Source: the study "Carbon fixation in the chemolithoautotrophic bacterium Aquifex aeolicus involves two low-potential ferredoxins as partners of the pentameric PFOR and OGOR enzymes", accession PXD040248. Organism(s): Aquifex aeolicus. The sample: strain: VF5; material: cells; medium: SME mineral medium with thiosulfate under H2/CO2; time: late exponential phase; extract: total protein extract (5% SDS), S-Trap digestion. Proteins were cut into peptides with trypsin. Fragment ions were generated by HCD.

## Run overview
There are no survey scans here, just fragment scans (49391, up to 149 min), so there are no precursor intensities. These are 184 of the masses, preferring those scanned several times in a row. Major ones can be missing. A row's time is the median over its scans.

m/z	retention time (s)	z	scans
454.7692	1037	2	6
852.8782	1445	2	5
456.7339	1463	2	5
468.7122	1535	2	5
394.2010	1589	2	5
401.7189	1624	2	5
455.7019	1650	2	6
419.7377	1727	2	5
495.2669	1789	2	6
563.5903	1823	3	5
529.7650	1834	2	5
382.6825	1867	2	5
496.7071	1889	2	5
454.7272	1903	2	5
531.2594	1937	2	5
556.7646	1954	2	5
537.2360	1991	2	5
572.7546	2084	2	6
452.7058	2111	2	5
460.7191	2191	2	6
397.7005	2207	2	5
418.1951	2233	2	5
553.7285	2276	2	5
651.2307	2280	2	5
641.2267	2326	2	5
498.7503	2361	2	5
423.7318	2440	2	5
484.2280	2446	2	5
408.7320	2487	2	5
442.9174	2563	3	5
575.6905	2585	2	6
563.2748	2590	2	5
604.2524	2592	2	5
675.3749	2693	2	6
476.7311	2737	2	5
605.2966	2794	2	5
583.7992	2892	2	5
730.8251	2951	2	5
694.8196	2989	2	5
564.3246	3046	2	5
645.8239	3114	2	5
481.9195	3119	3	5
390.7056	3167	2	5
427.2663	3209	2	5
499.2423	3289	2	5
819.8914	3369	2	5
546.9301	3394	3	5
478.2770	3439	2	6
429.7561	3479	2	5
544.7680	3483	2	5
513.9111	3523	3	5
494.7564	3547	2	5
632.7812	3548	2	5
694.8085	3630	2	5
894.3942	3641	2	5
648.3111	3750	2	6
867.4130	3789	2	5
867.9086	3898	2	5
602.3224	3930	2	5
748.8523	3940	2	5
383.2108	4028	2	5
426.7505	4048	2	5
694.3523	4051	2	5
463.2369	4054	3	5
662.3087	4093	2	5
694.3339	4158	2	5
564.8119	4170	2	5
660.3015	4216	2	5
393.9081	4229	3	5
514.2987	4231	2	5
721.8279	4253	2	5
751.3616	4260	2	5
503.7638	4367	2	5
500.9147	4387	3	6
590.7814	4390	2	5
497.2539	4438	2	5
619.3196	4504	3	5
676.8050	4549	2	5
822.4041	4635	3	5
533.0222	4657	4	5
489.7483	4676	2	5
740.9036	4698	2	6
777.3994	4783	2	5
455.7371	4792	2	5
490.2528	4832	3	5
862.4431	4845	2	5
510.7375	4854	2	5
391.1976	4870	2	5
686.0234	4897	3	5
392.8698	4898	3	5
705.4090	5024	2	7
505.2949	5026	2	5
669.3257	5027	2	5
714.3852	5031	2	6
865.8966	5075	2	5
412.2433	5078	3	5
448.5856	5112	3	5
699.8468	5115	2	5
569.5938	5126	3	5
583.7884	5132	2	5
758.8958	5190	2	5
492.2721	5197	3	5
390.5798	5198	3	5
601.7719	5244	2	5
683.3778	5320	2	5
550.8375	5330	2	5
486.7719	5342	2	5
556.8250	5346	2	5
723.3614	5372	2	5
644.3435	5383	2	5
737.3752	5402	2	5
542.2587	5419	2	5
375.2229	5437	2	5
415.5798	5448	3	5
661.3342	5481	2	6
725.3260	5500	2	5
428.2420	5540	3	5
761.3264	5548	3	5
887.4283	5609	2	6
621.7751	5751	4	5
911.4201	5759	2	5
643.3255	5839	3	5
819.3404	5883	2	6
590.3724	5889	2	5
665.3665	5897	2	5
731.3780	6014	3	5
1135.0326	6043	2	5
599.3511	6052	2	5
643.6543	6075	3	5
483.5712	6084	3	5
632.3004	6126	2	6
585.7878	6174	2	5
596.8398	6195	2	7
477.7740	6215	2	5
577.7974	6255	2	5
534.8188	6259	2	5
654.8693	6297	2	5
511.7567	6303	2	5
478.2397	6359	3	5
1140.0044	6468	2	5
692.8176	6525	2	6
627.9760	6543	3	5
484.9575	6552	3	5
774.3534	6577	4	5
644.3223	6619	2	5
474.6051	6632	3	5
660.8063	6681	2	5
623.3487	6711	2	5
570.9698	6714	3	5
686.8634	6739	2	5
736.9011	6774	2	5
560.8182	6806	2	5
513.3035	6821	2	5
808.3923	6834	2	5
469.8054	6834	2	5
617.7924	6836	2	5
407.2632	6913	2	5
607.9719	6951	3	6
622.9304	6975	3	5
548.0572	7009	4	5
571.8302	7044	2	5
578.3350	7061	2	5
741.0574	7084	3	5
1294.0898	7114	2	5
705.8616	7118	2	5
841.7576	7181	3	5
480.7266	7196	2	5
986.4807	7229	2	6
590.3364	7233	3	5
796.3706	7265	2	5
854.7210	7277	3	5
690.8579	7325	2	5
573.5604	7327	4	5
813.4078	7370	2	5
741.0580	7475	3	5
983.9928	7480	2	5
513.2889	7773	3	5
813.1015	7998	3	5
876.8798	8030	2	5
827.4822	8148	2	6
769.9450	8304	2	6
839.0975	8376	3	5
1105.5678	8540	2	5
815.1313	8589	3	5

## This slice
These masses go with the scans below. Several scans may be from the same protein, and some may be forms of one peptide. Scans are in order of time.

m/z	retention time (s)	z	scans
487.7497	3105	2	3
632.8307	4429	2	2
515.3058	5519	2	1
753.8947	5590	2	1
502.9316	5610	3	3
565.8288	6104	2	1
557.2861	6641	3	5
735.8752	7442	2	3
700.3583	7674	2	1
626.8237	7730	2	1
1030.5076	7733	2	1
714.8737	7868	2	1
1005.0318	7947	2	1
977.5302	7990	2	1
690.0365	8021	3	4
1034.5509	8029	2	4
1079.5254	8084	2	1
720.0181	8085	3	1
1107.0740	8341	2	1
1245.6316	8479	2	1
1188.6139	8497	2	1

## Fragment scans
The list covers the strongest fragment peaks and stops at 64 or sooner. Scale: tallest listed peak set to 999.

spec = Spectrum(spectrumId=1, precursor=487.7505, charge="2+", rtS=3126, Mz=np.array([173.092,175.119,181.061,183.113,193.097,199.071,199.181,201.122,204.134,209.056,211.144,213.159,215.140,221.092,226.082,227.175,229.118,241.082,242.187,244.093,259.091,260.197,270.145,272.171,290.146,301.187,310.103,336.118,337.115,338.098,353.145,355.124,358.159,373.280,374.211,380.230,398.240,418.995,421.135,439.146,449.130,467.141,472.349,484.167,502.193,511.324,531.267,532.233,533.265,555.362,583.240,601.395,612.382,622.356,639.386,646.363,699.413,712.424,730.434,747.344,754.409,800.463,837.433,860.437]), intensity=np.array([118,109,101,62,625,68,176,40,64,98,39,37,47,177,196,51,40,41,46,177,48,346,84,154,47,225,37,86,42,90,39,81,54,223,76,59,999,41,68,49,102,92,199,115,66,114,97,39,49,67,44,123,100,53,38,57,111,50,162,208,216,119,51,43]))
Candidate: GYDQLPPGK
Confidence: high
Source protein: Inorganic pyrophosphatase (ppa, O67501)
Matched peaks: a2 193.097; y2 204.134; b2 221.092; y3 301.187; b3 336.118; y4-H2O 380.230; y4 398.240; y5 511.324; y6-NH3 622.356; y6 639.386; y7 754.409
Likely interfering peptide: ENEEVILK, 2+, precursor 487.26. Ions: b2 244.093; y2 260.197; y3 373.280; y4 472.349; y5 601.395; y6 730.434

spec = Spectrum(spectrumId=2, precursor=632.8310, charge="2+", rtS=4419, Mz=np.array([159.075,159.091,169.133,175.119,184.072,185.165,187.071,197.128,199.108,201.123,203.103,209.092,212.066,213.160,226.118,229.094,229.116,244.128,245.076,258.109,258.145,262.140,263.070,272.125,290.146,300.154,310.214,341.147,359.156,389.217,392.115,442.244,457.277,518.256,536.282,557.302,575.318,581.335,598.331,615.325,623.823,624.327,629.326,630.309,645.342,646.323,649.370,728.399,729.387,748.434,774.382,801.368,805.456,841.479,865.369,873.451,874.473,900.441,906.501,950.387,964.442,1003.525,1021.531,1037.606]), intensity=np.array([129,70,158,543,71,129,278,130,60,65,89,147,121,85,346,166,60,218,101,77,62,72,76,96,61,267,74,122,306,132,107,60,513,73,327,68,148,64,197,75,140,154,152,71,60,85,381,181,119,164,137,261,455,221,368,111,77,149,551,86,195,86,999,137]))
Candidate: DKDTGVIFVDR
Confidence: high
Source protein: Inorganic pyrophosphatase (ppa, O67501)
Matched peaks: internal-TG 159.075; y1 175.119; internal-VI-CO 185.165; internal-VI 213.160; b2-H2O 226.118; b2 244.128; internal-TGV 258.145; y2 290.146; b3-H2O 341.147; b3 359.156; y3 389.217; y4 536.282; y10 2+ 575.318; prec-H2O 2+ 623.823; prec-H2O 2+ isotope 624.327; y5 649.370; y6 748.434; y7 805.456; y8 906.501; y9-H2O 1003.525; y9 1021.531

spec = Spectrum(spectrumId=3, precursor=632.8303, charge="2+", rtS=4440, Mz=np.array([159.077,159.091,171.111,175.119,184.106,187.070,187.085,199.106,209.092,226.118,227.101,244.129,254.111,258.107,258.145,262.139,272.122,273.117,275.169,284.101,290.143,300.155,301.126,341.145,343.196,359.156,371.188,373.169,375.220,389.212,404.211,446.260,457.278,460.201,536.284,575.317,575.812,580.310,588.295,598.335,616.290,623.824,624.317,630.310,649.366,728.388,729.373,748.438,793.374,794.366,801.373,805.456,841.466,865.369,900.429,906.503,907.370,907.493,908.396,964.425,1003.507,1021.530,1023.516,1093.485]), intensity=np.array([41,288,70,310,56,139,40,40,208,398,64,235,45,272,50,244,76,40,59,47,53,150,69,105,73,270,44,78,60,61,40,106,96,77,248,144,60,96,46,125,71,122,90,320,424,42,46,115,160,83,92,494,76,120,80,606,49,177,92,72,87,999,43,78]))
Same precursor as scan 2 and at about the same time. Shared peaks include that scan's y3, y4, y5, y6, y7, y8, y9 and y10 2+.
Candidate: DKDTGVIFVDR
Confidence: high
Source protein: Inorganic pyrophosphatase (ppa, O67501)
Matched peaks: internal-TG 159.077; y1 175.119; b2-H2O 226.118; b2-NH3 227.101; b2 244.129; internal-TGV 258.145; y2-NH3 273.117; y2 290.143; b3-H2O 341.145; b3 359.156; internal-DTGV 373.169; y3 389.212; b4 460.201; y4 536.284; y10 2+ 575.317; a6 588.295; b6 616.290; prec-H2O 2+ 623.824; prec-NH3 2+ 624.317; y5 649.366; b7 729.373; y6 748.438; y7 805.456; y8 906.503; y9-H2O 1003.507; y9 1021.530

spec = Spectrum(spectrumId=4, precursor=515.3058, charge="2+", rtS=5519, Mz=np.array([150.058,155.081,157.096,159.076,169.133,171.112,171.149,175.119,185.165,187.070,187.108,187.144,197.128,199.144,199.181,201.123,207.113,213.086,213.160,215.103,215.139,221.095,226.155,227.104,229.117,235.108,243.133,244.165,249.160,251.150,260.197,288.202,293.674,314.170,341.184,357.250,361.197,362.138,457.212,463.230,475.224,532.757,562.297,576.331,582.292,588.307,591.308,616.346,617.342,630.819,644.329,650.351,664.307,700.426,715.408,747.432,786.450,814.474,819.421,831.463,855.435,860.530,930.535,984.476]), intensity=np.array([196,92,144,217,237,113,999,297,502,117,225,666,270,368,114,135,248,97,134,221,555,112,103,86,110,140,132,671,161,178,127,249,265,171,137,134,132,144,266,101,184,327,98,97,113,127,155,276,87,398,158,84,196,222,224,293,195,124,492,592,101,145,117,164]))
Candidate: VVMETIIPK
Confidence: high
Source protein: ATPase dynein-related AAA domain-containing protein (aq_2011, O67811)
Matched peaks: a2 171.149; b2 199.144; y2-H2O 226.155; y2 244.165; y3 357.250; internal-MET 362.138; internal-METI 475.224; y6 700.426; b7 786.450; y7 831.463; y8 930.535

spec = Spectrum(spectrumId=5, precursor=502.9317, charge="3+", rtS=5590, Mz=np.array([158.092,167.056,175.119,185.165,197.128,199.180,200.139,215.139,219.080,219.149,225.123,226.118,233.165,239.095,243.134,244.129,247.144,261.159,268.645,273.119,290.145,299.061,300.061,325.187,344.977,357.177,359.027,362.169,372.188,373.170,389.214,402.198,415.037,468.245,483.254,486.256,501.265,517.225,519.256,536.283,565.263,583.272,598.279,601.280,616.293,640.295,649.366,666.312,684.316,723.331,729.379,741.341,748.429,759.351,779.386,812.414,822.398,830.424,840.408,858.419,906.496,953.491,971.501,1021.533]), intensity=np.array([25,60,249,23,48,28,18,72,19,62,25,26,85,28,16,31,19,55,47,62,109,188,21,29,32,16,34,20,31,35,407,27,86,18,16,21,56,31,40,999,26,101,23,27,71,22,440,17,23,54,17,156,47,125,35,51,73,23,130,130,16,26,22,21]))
Against scan 2, the neutral mass is about 242.13 Da heavier. The peaks in common include that scan's y1, y2, y3, y4, y5, y6, y8 and y9. Shifted by that mass: scan 2's b2 to 486.256 (b4 here), b3 to 601.280 (b5 here).
Candidate: ELDKDTGVIFVDR
Confidence: high
Source protein: Inorganic pyrophosphatase (ppa, O67501)
Matched peaks: y1-NH3 158.092; y1 175.119; a2 215.139; internal-FV-CO 219.149; b2-H2O 225.123; internal-IF-CO 233.165; b2 243.134; internal-DK 244.129; internal-FV 247.144; internal-IF 261.159; y4 2+ 268.645; y2-NH3 273.119; y2 290.145; y5 2+ 325.187; internal-FVD 362.169; y3-NH3 372.188; internal-DTGV 373.170; y3 389.214; internal-KDTG 402.198; b4-H2O 468.245; b4 486.256; y4-NH3 519.256; y4 536.283; b5-H2O 583.272; b5 601.280; y5 649.366; b6-H2O 684.316; b7-H2O 741.341; y6 748.429; b7 759.351; a8 830.424; b8-H2O 840.408; b8 858.419; y8 906.496; b9-H2O 953.491; b9 971.501; y9 1021.533

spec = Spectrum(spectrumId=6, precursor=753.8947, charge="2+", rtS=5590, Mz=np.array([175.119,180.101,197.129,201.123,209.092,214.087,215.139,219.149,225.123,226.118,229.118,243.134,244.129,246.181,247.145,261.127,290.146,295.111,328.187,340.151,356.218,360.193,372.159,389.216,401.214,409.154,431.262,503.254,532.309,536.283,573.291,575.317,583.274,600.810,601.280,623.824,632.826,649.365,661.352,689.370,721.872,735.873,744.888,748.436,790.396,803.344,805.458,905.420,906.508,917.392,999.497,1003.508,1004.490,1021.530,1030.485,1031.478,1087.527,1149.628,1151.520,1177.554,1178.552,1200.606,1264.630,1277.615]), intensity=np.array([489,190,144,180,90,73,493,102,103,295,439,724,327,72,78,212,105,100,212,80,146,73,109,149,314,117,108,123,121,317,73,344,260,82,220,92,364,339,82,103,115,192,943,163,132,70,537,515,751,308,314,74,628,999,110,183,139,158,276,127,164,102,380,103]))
The same neutral mass as scan 5, in a different charge state and at about the same time. Recurring here: that scan's y1, y2, y3, y4, y5, y6, y8 and y9.
Candidate: ELDKDTGVIFVDR
Confidence: high
Source protein: Inorganic pyrophosphatase (ppa, O67501)
Matched peaks: y1 175.119; internal-LD-CO 201.123; a2 215.139; internal-FV-CO 219.149; b2-H2O 225.123; internal-LD 229.118; b2 243.134; internal-DK 244.129; internal-FV 247.145; y2 290.146; b3-H2O 340.151; y3 389.216; y4 536.283; a5 573.291; y10 2+ 575.317; b5-H2O 583.274; b11-NH3 2+ 600.810; b5 601.280; y11-H2O 2+ 623.824; y11 2+ 632.826; y5 649.365; y12 2+ 689.370; prec-H2O 2+ 744.888; y6 748.436; y7 805.458; y8 906.508; y9 1021.530; y10 1149.628; b11-NH3 1200.606

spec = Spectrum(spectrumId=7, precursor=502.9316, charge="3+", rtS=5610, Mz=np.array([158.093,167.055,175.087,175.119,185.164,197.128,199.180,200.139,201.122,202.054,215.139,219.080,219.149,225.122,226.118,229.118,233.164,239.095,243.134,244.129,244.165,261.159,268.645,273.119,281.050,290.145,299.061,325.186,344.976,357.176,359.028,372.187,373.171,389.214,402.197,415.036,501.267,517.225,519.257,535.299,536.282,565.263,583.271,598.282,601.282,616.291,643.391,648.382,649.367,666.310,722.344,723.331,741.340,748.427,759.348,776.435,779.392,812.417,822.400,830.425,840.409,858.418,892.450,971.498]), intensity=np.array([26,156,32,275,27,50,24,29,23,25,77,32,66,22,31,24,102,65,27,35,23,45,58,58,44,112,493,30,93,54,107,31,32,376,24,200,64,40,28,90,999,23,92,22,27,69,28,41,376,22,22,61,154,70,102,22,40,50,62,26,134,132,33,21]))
Same precursor as scan 5 and at about the same time. Recurring here: that scan's y1, y2, y3, y4, y4 2+, y5, y5 2+ and y6.
Candidate: ELDKDTGVIFVDR
Confidence: high
Source protein: Inorganic pyrophosphatase (ppa, O67501)
Matched peaks: y1-NH3 158.093; y1 175.119; internal-LD-CO 201.122; a2 215.139; b2-H2O 225.122; internal-LD 229.118; internal-IF-CO 233.164; b2 243.134; internal-DK 244.129; internal-IF 261.159; y4 2+ 268.645; y2-NH3 273.119; y2 290.145; y5 2+ 325.186; y3-NH3 372.187; internal-DTGV 373.171; y3 389.214; internal-KDTG 402.197; y4-NH3 519.257; y4 536.282; b5-H2O 583.271; b5 601.282; y5 649.367; b7-H2O 741.340; y6 748.427; b7 759.348; a8 830.425; b8-H2O 840.409; b8 858.418; b9 971.498

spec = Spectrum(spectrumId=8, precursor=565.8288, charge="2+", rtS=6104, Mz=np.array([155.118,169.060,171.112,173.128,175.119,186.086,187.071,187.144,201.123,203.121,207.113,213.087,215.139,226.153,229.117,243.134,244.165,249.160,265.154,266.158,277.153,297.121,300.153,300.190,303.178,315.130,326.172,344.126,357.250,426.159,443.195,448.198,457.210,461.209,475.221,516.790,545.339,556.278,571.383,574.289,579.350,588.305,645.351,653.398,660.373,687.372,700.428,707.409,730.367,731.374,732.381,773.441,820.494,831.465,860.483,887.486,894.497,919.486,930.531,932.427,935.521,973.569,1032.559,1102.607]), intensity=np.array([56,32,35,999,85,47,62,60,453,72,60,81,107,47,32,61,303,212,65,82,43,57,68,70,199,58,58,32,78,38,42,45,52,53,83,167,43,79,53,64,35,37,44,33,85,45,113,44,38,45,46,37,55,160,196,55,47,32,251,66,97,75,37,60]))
Compared with scan 4, the neutral mass is about 101.05 Da heavier. Shared peaks include that scan's y2, y3, y6, y7 and y8. Moved by the same mass: that scan's b2 to 300.190 (b3 here), b7 to 887.486 (b8 here).
Candidate: TVVMETIIPK
Confidence: high
Source protein: ATPase dynein-related AAA domain-containing protein (aq_2011, O67811)
Matched peaks: a2 173.128; internal-TI-CO 187.144; b2 201.123; internal-TI 215.139; y2-H2O 226.153; y2 244.165; b3 300.190; y3 357.250; internal-VMET 461.209; internal-METI 475.221; y5 571.383; y6 700.428; y7 831.465; b8 887.486; y8 930.531

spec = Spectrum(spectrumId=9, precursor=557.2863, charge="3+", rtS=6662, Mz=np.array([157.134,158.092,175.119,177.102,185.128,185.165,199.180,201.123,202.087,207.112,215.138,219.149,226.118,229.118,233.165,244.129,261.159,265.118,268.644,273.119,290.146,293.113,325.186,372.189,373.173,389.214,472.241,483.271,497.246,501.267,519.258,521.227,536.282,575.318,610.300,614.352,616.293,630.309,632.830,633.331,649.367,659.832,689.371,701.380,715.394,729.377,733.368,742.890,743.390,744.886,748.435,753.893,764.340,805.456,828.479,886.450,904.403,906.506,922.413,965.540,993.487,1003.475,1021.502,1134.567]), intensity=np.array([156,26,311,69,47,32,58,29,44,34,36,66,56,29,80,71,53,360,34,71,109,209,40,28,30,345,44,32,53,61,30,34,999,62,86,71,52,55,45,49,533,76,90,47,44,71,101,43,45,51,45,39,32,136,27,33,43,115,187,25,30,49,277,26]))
Against scan 6, the neutral mass is about 163.06 Da heavier. The peaks in common include that scan's y4, y5, y6, y7, y8, y10 2+, y11 2+ and y12 2+. Shifted by that mass: scan 6's b5 to 764.340 (b6 here).
Candidate: YELDKDTGVIFVDR
Confidence: high
Source protein: Inorganic pyrophosphatase (ppa, O67501)
Matched peaks: y1-NH3 158.092; y1 175.119; internal-LD-CO 201.123; internal-LD 229.118; internal-IF-CO 233.165; internal-DK 244.129; internal-IF 261.159; a2 265.118; y4 2+ 268.644; y2-NH3 273.119; y2 290.146; b2 293.113; y5 2+ 325.186; y3-NH3 372.189; internal-DTGV 373.173; y3 389.214; internal-LDKD 472.241; y4-NH3 519.258; b4 521.227; y4 536.282; y10 2+ 575.318; y11 2+ 632.830; y11 2+ isotope 633.331; y5 649.367; y12 2+ 689.371; y13-H2O 2+ 744.886; y6 748.435; y13 2+ 753.893; b6 764.340; y7 805.456; b8-H2O 904.403; y8 906.506; b8 922.413; b9-H2O 1003.475; b10 1134.567

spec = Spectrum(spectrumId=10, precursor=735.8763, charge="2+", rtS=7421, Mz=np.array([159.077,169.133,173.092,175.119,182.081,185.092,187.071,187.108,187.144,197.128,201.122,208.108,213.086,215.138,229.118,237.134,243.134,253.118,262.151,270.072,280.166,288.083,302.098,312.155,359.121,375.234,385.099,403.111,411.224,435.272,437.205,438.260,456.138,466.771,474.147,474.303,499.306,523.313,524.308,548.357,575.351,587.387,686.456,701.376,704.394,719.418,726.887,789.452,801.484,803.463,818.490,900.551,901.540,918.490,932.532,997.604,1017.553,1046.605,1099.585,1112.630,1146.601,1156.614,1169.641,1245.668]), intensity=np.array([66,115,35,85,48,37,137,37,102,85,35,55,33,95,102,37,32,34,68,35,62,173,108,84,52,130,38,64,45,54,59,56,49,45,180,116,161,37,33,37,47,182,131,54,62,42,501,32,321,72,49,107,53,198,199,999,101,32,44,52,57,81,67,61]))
Candidate: ADDGDPVDVLVISR
Confidence: high
Source protein: Inorganic pyrophosphatase (ppa, O67501)
Matched peaks: a2 159.077; internal-PV-CO 169.133; y1 175.119; internal-DP-CO 185.092; b2 187.071; internal-PV 197.128; internal-IS 201.122; internal-DP 213.086; y2 262.151; internal-DDG 288.083; b3 302.098; internal-DPV 312.155; b4 359.121; y3 375.234; internal-DDGD 403.111; internal-PVDV 411.224; b5-H2O 456.138; b5 474.147; y4 474.303; y9 2+ 499.306; internal-PVDVL 524.308; y5 587.387; y6 686.456; y7 801.484; y8 900.551; y9 997.604; y10 1112.630

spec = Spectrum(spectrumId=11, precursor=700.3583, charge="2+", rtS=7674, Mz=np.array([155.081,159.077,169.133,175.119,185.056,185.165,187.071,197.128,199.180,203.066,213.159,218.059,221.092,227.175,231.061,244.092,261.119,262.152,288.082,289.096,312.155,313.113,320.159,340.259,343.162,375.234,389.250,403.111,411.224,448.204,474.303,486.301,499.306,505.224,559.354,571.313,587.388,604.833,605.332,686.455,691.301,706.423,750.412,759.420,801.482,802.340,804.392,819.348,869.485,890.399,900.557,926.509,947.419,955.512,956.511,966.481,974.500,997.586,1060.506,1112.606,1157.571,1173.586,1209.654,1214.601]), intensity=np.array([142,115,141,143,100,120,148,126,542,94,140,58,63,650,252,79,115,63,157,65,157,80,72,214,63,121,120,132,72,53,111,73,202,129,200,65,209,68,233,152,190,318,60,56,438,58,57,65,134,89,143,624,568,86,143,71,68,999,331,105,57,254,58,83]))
Relative to scan 10, this peptide measures about 71.04 Da lighter. Recurring here: that scan's y2, y3, y4, y5, y6, y7, y8 and y9 2+. Moved by the same mass: scan 10's b3 to 231.061 (b2 here), b4 to 288.082 (b3 here), b5 to 403.111 (b4 here).
Candidate: DDGDPVDVLVISR
Confidence: high
Source protein: Inorganic pyrophosphatase (ppa, O67501)
Matched peaks: y1 175.119; a2 203.066; b2 231.061; y2 262.152; b3 288.082; internal-DPV 312.155; y3 375.234; b4 403.111; internal-PVDV 411.224; y4 474.303; y9 2+ 499.306; y5 587.388; y6 686.455; y7 801.482; y8 900.557

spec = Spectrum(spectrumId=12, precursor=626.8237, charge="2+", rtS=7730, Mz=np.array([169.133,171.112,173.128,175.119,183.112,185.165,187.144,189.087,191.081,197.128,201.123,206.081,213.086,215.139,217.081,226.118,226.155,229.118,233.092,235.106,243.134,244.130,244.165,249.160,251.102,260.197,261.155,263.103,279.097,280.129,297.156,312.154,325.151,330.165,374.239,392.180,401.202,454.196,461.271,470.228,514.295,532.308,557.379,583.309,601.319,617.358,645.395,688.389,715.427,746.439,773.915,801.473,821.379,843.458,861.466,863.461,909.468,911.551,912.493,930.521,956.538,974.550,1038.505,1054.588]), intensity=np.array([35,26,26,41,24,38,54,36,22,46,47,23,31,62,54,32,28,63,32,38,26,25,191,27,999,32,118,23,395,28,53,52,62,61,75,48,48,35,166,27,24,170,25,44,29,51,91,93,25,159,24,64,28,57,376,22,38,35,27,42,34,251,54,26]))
Candidate: DYLDTLASLNK
Confidence: high
Source protein: ATPase dynein-related AAA domain-containing protein (aq_2011, O67811)
Matched peaks: internal-SL-CO 173.128; internal-SL-H2O 183.112; internal-TL-CO 187.144; internal-DT-CO 189.087; internal-TL-H2O 197.128; internal-SL 201.123; internal-TL 215.139; internal-DT 217.081; internal-LD 229.118; y2-NH3 244.130; a2 251.102; y2 261.155; b2 279.097; internal-LDT-H2O 312.154; internal-LDT 330.165; y3 374.239; b3 392.180; internal-DTLA 401.202; y4 461.271; y5-H2O 514.295; y5 532.308; y6 645.395; y7 746.439; y8-H2O 843.458; y8 861.466; y9-H2O 956.538; y9 974.550

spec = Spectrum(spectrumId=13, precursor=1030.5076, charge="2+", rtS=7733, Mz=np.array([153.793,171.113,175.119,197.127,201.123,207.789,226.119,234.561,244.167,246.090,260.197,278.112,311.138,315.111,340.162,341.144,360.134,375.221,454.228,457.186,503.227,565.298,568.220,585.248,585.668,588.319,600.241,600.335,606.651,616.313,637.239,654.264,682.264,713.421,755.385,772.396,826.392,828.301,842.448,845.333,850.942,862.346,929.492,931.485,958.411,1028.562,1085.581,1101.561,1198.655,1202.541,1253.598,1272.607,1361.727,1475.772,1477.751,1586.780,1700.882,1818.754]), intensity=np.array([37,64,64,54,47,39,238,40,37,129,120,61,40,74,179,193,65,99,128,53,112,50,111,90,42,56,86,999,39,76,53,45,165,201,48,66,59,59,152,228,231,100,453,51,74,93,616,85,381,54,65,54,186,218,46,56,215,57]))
Candidate: GGMNPQNYLGVSELPQDIK
Confidence: high
Source protein: ATPase dynein-related AAA domain-containing protein (aq_2011, O67811)
Matched peaks: internal-LG 171.113; internal-PQ 226.119; b3 246.090; y2 260.197; internal-NY 278.112; internal-NPQ 340.162; internal-PQD 341.144; b4 360.134; y3 375.221; internal-LPQD 454.228; b5 457.186; internal-PQNY 503.227; b6-NH3 568.220; b6 585.248; y5 600.335; b7-NH3 682.264; y6 713.421; b8-NH3 845.333; y15 2+ 850.942; b8 862.346; y8 929.492; b9-NH3 958.411; y9 1028.562; y10 1085.581; y11 1198.655; y12 1361.727; y13 1475.772; y15 1700.882

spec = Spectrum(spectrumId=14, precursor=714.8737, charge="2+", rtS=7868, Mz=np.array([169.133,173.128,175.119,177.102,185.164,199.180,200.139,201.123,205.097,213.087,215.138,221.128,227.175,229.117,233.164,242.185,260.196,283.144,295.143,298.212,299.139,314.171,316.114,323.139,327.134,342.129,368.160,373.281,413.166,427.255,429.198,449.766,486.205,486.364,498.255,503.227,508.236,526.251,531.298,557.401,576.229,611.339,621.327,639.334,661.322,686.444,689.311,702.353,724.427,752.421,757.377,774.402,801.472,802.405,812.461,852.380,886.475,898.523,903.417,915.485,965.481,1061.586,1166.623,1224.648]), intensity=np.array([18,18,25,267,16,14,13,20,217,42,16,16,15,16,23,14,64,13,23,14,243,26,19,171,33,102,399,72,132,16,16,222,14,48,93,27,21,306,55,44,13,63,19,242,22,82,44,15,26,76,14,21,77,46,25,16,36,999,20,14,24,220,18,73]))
Candidate: GFYYPDEALILK
Confidence: high
Source protein: ATPase dynein-related AAA domain-containing protein (aq_2011, O67811)
Matched peaks: a2 177.102; internal-LI-CO 199.180; b2 205.097; internal-PD 213.087; internal-LI 227.175; y2-H2O 242.185; y2 260.196; internal-ALI 298.212; internal-YY-CO 299.139; internal-EAL 314.171; internal-DEA 316.114; internal-YY 327.134; internal-PDE 342.129; b3 368.160; y3 373.281; internal-PDEA 413.166; internal-EALI 427.255; internal-DEAL 429.198; y8 2+ 449.766; y4 486.364; internal-PDEAL 526.251; y9 2+ 531.298; y5 557.401; internal-PDEALI 639.334; y6 686.444; y7 801.472; y8 898.523; y9 1061.586; y10 1224.648

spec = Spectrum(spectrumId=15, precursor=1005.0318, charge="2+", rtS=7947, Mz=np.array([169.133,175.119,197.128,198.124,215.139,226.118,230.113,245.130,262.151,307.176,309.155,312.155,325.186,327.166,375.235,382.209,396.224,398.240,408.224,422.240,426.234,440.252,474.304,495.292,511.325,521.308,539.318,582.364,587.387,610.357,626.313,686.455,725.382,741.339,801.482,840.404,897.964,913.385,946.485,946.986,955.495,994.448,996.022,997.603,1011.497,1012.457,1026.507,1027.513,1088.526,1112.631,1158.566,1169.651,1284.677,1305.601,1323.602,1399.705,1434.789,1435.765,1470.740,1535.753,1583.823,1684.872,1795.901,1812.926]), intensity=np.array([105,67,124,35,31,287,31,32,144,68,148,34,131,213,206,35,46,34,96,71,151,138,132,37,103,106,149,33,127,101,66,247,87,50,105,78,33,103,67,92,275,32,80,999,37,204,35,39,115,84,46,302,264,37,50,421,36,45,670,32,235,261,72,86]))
Against scan 10, this peptide measures about 538.31 Da heavier. The peaks in common include that scan's y2, y3, y4, y5, y6, y7, y9 and y10. Moved by the same mass: scan 10's b2 to 725.382 (b7 here), b3 to 840.404 (b8 here), b5 to 1012.457 (b10 here).
Candidate: VPQTLADDGDPVDVLVISR
Confidence: high
Source protein: Inorganic pyrophosphatase (ppa, O67501)
Matched peaks: a2 169.133; y1 175.119; b2 197.128; internal-PQ-CO 198.124; internal-TL 215.139; internal-PQ 226.118; internal-QT 230.113; y2 262.151; b3-H2O 307.176; internal-PQT-H2O 309.155; internal-DPV 312.155; b3 325.186; internal-PQT 327.166; y3 375.235; a4 398.240; b4-H2O 408.224; b4 426.234; internal-PQTL 440.252; y4 474.304; a5 511.325; b5-H2O 521.308; b5 539.318; a6 582.364; y5 587.387; b6 610.357; internal-PQTLAD 626.313; y6 686.455; b7 725.382; y7 801.482; b8 840.404; y17-H2O 2+ 897.964; y18-H2O 2+ 946.485; y18-NH3 2+ 946.986; y18 2+ 955.495; b10-H2O 994.448; prec-H2O 2+ 996.022; y9 997.603; b10 1012.457; y10 1112.631; y11 1169.651; y12 1284.677; b13-H2O 1305.601; b13 1323.602; y13 1399.705; y14 1470.740; b15 1535.753; y15 1583.823; y16 1684.872; y17-NH3 1795.901; y17 1812.926

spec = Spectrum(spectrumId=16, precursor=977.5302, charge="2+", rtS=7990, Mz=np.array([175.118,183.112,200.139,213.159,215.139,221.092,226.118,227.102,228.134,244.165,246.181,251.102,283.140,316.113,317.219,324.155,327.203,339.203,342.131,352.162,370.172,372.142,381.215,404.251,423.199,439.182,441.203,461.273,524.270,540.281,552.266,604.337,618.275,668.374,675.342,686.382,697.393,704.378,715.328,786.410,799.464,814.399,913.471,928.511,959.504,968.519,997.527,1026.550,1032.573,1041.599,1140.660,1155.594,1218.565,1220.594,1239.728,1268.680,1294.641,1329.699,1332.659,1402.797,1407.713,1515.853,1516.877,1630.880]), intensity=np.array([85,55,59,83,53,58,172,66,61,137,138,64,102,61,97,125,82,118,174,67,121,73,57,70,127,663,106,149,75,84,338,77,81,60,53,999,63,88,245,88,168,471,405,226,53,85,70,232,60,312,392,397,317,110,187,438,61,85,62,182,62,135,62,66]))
Candidate: PPEDIYVVIEIPQGSAVK
Confidence: high
Source protein: Inorganic pyrophosphatase (ppa, O67501)
Matched peaks: internal-VI 213.159; internal-PQ 226.118; internal-PE 227.102; y2 246.181; internal-PQG 283.140; y3 317.219; b3 324.155; internal-IPQ 339.203; internal-PED 342.131; internal-PQGS 370.172; y4 404.251; b4 439.182; y5 461.273; a5 524.270; internal-PQGSAV 540.281; b5 552.266; internal-PEDIY 618.275; y7-H2O 668.374; y7 686.382; b6 715.328; y8 799.464; b7 814.399; b8 913.471; y9 928.511; prec-H2O 2+ 968.519; b9 1026.550; y10 1041.599; y11 1140.660; b10 1155.594; y12 1239.728; b11 1268.680; y13 1402.797

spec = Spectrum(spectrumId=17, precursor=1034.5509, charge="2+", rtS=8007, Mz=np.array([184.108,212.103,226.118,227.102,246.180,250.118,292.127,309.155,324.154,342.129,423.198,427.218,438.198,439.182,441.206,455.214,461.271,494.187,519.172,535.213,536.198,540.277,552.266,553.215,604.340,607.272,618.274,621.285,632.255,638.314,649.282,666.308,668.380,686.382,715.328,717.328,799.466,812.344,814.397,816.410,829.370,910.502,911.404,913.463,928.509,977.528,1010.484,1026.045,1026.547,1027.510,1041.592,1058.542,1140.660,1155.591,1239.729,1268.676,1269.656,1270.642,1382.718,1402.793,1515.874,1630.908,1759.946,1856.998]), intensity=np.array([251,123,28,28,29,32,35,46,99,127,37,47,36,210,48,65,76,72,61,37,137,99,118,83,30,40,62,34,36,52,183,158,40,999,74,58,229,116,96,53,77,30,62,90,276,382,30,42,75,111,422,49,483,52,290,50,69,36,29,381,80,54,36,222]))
Relative to scan 16, this peptide measures about 114.04 Da heavier. Shared peaks include that scan's y5, y7, y8, y9, y10, y11, y12 and y13. Shifted by that mass: scan 16's b3 to 438.198 (b4 here), b5 to 666.308 (b6 here), b6 to 829.370 (b7 here), b8 to 1027.510 (b9 here), b11 to 1382.718 (b12 here).
Candidate: NPPEDIYVVIEIPQGSAVK
Confidence: high
Source protein: Inorganic pyrophosphatase (ppa, O67501)
Matched peaks: a2 184.108; b2 212.103; internal-PQ 226.118; internal-PE 227.102; y2 246.180; b3-NH3 292.127; b3 309.155; internal-PPE 324.154; internal-PED 342.129; b4 438.198; internal-PPED 439.182; internal-PQGSA 441.206; internal-PEDI 455.214; y5 461.271; b5-H2O 535.213; b5-NH3 536.198; internal-PQGSAV 540.277; internal-PPEDI 552.266; internal-PEDIY 618.274; a6 638.314; b6-NH3 649.282; b6 666.308; y7 686.382; internal-PPEDIY 715.328; y8 799.466; b7-NH3 812.344; b7 829.370; y9-H2O 910.502; y9 928.509; y18 2+ 977.528; b9-NH3 1010.484; prec-NH3 2+ 1026.045; prec-NH3 2+ isotope 1026.547; b9 1027.510; y10 1041.592; y11 1140.660; y12 1239.729; b12 1382.718; y13 1402.793; y14 1515.874; y15 1630.908; y16 1759.946; y17 1856.998

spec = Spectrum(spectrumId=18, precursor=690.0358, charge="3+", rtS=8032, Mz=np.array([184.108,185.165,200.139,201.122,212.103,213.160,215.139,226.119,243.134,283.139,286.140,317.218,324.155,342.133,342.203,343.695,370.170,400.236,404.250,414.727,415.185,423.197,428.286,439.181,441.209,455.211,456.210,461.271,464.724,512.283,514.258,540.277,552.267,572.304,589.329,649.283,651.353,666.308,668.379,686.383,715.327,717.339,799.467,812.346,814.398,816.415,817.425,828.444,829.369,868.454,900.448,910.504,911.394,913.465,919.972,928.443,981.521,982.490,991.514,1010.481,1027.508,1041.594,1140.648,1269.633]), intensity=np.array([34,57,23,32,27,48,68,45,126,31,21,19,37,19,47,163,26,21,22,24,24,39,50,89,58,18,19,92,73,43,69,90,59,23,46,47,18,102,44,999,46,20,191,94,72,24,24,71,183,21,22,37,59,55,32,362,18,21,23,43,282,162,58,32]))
Same neutral mass as scan 17, at another charge and at about the same time. Recurring here: scan 17's b2, b6, b7, b9, y5, y7, y8 and y10.
Candidate: NPPEDIYVVIEIPQGSAVK
Confidence: high
Source protein: Inorganic pyrophosphatase (ppa, O67501)
Matched peaks: a2 184.108; internal-VI-CO 185.165; b2 212.103; internal-VI 213.160; internal-IE-CO 215.139; internal-PQ 226.119; internal-IE 243.134; internal-PQG 283.139; y3 317.218; internal-PPE 324.155; internal-VIE 342.203; y7 2+ 343.695; internal-PQGS 370.170; y8 2+ 400.236; y4 404.250; internal-PPED 439.181; internal-PQGSA 441.209; internal-PEDI 455.211; y5 461.271; internal-PQGSAV 540.277; internal-PPEDI 552.267; y6-NH3 572.304; y6 589.329; b6-NH3 649.283; b6 666.308; y7 686.383; internal-PPEDIY 715.327; internal-PEDIYV 717.339; y8 799.467; b7-NH3 812.346; b7 829.369; a8 900.448; y9-H2O 910.504; b8 928.443; b9-NH3 1010.481; b9 1027.508; y10 1041.594; b11 1269.633

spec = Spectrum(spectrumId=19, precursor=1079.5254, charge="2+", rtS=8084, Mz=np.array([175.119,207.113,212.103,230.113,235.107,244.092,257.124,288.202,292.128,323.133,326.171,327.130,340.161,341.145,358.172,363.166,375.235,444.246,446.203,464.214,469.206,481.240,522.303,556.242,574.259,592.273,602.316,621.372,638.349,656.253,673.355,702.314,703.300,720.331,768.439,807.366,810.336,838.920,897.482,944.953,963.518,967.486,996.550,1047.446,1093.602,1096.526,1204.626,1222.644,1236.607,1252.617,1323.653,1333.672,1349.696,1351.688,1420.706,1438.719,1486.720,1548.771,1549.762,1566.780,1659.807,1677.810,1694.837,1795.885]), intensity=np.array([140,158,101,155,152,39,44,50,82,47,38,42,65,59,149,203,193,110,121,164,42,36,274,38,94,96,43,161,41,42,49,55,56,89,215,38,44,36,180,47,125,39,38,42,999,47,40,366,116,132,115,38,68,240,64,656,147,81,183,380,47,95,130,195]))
Candidate: AYQTQQSEEPVEFVFSIR
Confidence: high
Source protein: ATPase dynein-related AAA domain-containing protein (aq_2011, O67811)
Matched peaks: y1 175.119; a2 207.113; internal-QT-H2O 212.103; internal-QT 230.113; b2 235.107; internal-QQ 257.124; y2 288.202; internal-YQ 292.128; internal-EPV 326.171; internal-QTQ-H2O 340.161; internal-QTQ 358.172; b3 363.166; y3 375.235; b4-H2O 446.203; b4 464.214; y4 522.303; b5-H2O 574.259; b5 592.273; y5 621.372; b6-H2O 702.314; b6-NH3 703.300; b6 720.331; y6 768.439; b7 807.366; y14-H2O 2+ 838.920; y7 897.482; y8 996.550; b9-H2O 1047.446; y9 1093.602; y10-H2O 1204.626; y10 1222.644; y11-H2O 1333.672; y11 1351.688; y12-H2O 1420.706; y12 1438.719; y13-H2O 1548.771; y13-NH3 1549.762; y13 1566.780; y14-NH3 1677.810; y14 1694.837; y15 1795.885

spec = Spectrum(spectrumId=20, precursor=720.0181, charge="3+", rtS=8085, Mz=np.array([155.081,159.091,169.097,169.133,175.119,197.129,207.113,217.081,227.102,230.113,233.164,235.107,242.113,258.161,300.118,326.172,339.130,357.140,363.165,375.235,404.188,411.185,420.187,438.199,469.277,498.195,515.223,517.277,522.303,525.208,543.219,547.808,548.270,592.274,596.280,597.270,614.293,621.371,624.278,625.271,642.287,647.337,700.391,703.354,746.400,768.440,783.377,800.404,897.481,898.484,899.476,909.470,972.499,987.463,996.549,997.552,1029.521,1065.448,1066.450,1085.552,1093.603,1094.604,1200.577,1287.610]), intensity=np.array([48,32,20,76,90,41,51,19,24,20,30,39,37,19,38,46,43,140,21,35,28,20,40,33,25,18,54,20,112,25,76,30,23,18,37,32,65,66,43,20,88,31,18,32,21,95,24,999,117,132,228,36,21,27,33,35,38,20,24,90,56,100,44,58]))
Same neutral mass as scan 19, at another charge and at about the same time. The peaks in common include scan 19's y1, y3, y4, y5, y6, y7, y8 and y9.
Candidate: AYQTQQSEEPVEFVFSIR
Confidence: high
Source protein: ATPase dynein-related AAA domain-containing protein (aq_2011, O67811)
Matched peaks: y1 175.119; a2 207.113; b2 235.107; b3 363.165; y3 375.235; y4 522.303; b5 592.274; y5 621.371; y6 768.440; y7 897.481; y7 isotope 898.484; y8 996.549; y8 isotope 997.552; b9 1065.448; b9 isotope 1066.450; y9 1093.603

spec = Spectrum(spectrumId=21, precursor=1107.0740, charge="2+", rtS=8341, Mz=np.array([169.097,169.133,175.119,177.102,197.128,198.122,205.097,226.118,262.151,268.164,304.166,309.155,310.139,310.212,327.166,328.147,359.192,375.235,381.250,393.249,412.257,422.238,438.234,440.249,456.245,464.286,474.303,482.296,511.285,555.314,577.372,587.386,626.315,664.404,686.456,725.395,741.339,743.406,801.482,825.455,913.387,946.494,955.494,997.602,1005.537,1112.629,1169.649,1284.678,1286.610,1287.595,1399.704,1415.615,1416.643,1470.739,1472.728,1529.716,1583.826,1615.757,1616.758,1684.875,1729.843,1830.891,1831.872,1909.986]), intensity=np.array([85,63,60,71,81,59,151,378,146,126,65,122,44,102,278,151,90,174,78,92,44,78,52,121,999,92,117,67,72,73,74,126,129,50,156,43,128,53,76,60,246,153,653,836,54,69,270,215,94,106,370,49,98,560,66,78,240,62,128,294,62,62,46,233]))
Compared with scan 15, this peptide measures about 204.08 Da heavier. The peaks in common include scan 15's y10, y11, y12, y13, y14, y15, y16 and y18 2+. Shifted by that mass: scan 15's b5 to 743.406 (b7 here).
Candidate: GFVPQTLADDGDPVDVLVISR
Confidence: high
Source protein: Inorganic pyrophosphatase (ppa, O67501)
Matched peaks: internal-VP-CO 169.133; y1 175.119; a2 177.102; internal-VP 197.128; internal-PQ-CO 198.122; b2 205.097; internal-PQ 226.118; y2 262.151; b3 304.166; internal-PQT-H2O 309.155; internal-PQT 327.166; y3 375.235; internal-PQTL 440.249; y4 474.303; internal-PQTLA 511.285; y5 587.386; internal-PQTLAD 626.315; y6 686.456; b7-H2O 725.395; b7 743.406; y7 801.482; y18-H2O 2+ 946.494; y18 2+ 955.494; y9 997.602; y10 1112.629; y11 1169.649; y12 1284.678; y13 1399.704; y14 1470.739; y15 1583.826; y16 1684.875; y18 1909.986

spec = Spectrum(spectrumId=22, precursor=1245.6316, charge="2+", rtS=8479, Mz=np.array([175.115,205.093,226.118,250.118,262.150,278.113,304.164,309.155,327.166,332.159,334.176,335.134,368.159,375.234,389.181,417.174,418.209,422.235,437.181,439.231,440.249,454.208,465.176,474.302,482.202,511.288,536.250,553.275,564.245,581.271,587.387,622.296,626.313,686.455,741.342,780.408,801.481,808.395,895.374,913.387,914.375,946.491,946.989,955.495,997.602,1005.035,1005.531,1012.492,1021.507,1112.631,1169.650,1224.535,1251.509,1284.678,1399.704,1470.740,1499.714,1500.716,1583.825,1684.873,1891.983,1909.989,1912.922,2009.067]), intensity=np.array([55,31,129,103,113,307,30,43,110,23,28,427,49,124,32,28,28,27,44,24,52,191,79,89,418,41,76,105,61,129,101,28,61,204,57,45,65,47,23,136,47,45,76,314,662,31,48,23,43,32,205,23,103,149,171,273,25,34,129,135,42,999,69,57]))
Relative to scan 21, this peptide measures about 277.12 Da heavier. Recurring here: that scan's y11, y12, y13, y14, y15, y16, y18 and y18 2+. Shifted by that mass: that scan's b2 to 482.202 (b4 here), b3 to 581.271 (b5 here).
Candidate: NYGFVPQTLADDGDPVDVLVISR
Confidence: high
Source protein: Inorganic pyrophosphatase (ppa, O67501)
Matched peaks: internal-PQ 226.118; a2 250.118; y2 262.150; b2 278.113; internal-GFV 304.164; internal-PQT-H2O 309.155; internal-PQT 327.166; b3 335.134; internal-YGF 368.159; y3 375.234; internal-PQTL 440.249; a4 454.208; b4-NH3 465.176; y4 474.302; b4 482.202; internal-PQTLA 511.288; a5 553.275; b5-NH3 564.245; b5 581.271; y5 587.387; internal-PQTLAD 626.313; y6 686.455; y7 801.481; y18-H2O 2+ 946.491; y18-NH3 2+ 946.989; y18 2+ 955.495; y9 997.602; y19 2+ 1005.035; y19 2+ isotope 1005.531; y10 1112.631; y11 1169.650; y12 1284.678; y13 1399.704; y14 1470.740; y15 1583.825; y16 1684.873; y18-H2O 1891.983; y18 1909.989; y19 2009.067

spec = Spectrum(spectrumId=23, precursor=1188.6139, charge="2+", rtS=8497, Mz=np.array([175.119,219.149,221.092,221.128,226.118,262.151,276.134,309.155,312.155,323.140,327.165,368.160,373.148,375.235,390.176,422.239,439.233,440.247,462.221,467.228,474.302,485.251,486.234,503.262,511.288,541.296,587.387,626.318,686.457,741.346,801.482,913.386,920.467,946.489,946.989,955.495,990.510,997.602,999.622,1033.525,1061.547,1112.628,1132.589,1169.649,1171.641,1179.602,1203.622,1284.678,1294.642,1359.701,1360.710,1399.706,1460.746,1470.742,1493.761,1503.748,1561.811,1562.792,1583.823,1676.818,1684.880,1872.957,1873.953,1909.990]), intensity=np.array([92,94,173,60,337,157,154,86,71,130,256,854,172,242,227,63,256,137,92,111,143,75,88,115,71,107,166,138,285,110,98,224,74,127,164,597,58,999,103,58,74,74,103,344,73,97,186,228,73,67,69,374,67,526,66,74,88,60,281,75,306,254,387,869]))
Relative to scan 22, the neutral mass is about 114.04 Da lighter. Shared peaks include that scan's y11, y12, y13, y14, y15, y16, y18 and y18 2+. Moved by the same mass: that scan's b3 to 221.092 (b2 here), b4 to 368.160 (b3 here), b5 to 467.228 (b4 here).
Candidate: YGFVPQTLADDGDPVDVLVISR
Confidence: fairly high
Source protein: Inorganic pyrophosphatase (ppa, O67501)
Matched peaks: y1 175.119; b2 221.092; internal-PQ 226.118; y2 262.151; internal-PQT-H2O 309.155; internal-DPV 312.155; internal-PQT 327.165; b3 368.160; y3 375.235; a4 439.233; internal-PQTL 440.247; b4 467.228; y4 474.302; internal-PQTLA 511.288; y5 587.387; internal-PQTLAD 626.318; y6 686.457; y7 801.482; y18-H2O 2+ 946.489; y18-NH3 2+ 946.989; y18 2+ 955.495; y9 997.602; y10 1112.628; y11 1169.649; prec-H2O 2+ 1179.602; y12 1284.678; y13 1399.706; y14 1470.742; y15 1583.823; y16 1684.880; y18 1909.990

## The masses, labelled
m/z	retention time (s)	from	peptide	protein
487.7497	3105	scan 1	GYDQLPPGK	ppa
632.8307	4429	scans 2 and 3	DKDTGVIFVDR	ppa
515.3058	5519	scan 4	VVMETIIPK	ATPase dynein-related AAA domain-containing protein (O67811)
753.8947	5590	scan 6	ELDKDTGVIFVDR	ppa
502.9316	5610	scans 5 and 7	ELDKDTGVIFVDR	ppa
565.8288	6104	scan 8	TVVMETIIPK	ATPase dynein-related AAA domain-containing protein (O67811)
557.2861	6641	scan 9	YELDKDTGVIFVDR	ppa
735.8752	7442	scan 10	ADDGDPVDVLVISR	ppa
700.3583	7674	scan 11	DDGDPVDVLVISR	ppa
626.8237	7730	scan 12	DYLDTLASLNK	ATPase dynein-related AAA domain-containing protein (O67811)
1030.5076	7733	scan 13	GGMNPQNYLGVSELPQDIK	ATPase dynein-related AAA domain-containing protein (O67811)
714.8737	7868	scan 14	GFYYPDEALILK	ATPase dynein-related AAA domain-containing protein (O67811)
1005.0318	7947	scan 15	VPQTLADDGDPVDVLVISR	ppa
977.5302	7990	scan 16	PPEDIYVVIEIPQGSAVK	ppa
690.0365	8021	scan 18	NPPEDIYVVIEIPQGSAVK	ppa
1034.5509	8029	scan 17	NPPEDIYVVIEIPQGSAVK	ppa
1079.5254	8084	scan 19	AYQTQQSEEPVEFVFSIR	ATPase dynein-related AAA domain-containing protein (O67811)
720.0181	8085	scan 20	AYQTQQSEEPVEFVFSIR	ATPase dynein-related AAA domain-containing protein (O67811)
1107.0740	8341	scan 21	GFVPQTLADDGDPVDVLVISR	ppa
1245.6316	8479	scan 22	NYGFVPQTLADDGDPVDVLVISR	ppa
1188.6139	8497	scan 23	YGFVPQTLADDGDPVDVLVISR	ppa

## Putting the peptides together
- Scans 1, 2, 3, 5, 6, 7, 9, 10, 11, 15, 16, 17, 18, 21, 22 and 23: 12 peptides of Inorganic pyrophosphatase (ppa, O67501). These scans cover residues 2-43 and 54-76 of its 178 residues.
- Scans 4, 8, 12, 13, 14, 19 and 20: 6 peptides of ATPase dynein-related AAA domain-containing protein (aq_2011, O67811). These scans cover residues 768-786, 804-826, 876-893 and 910-919 of its 938 residues.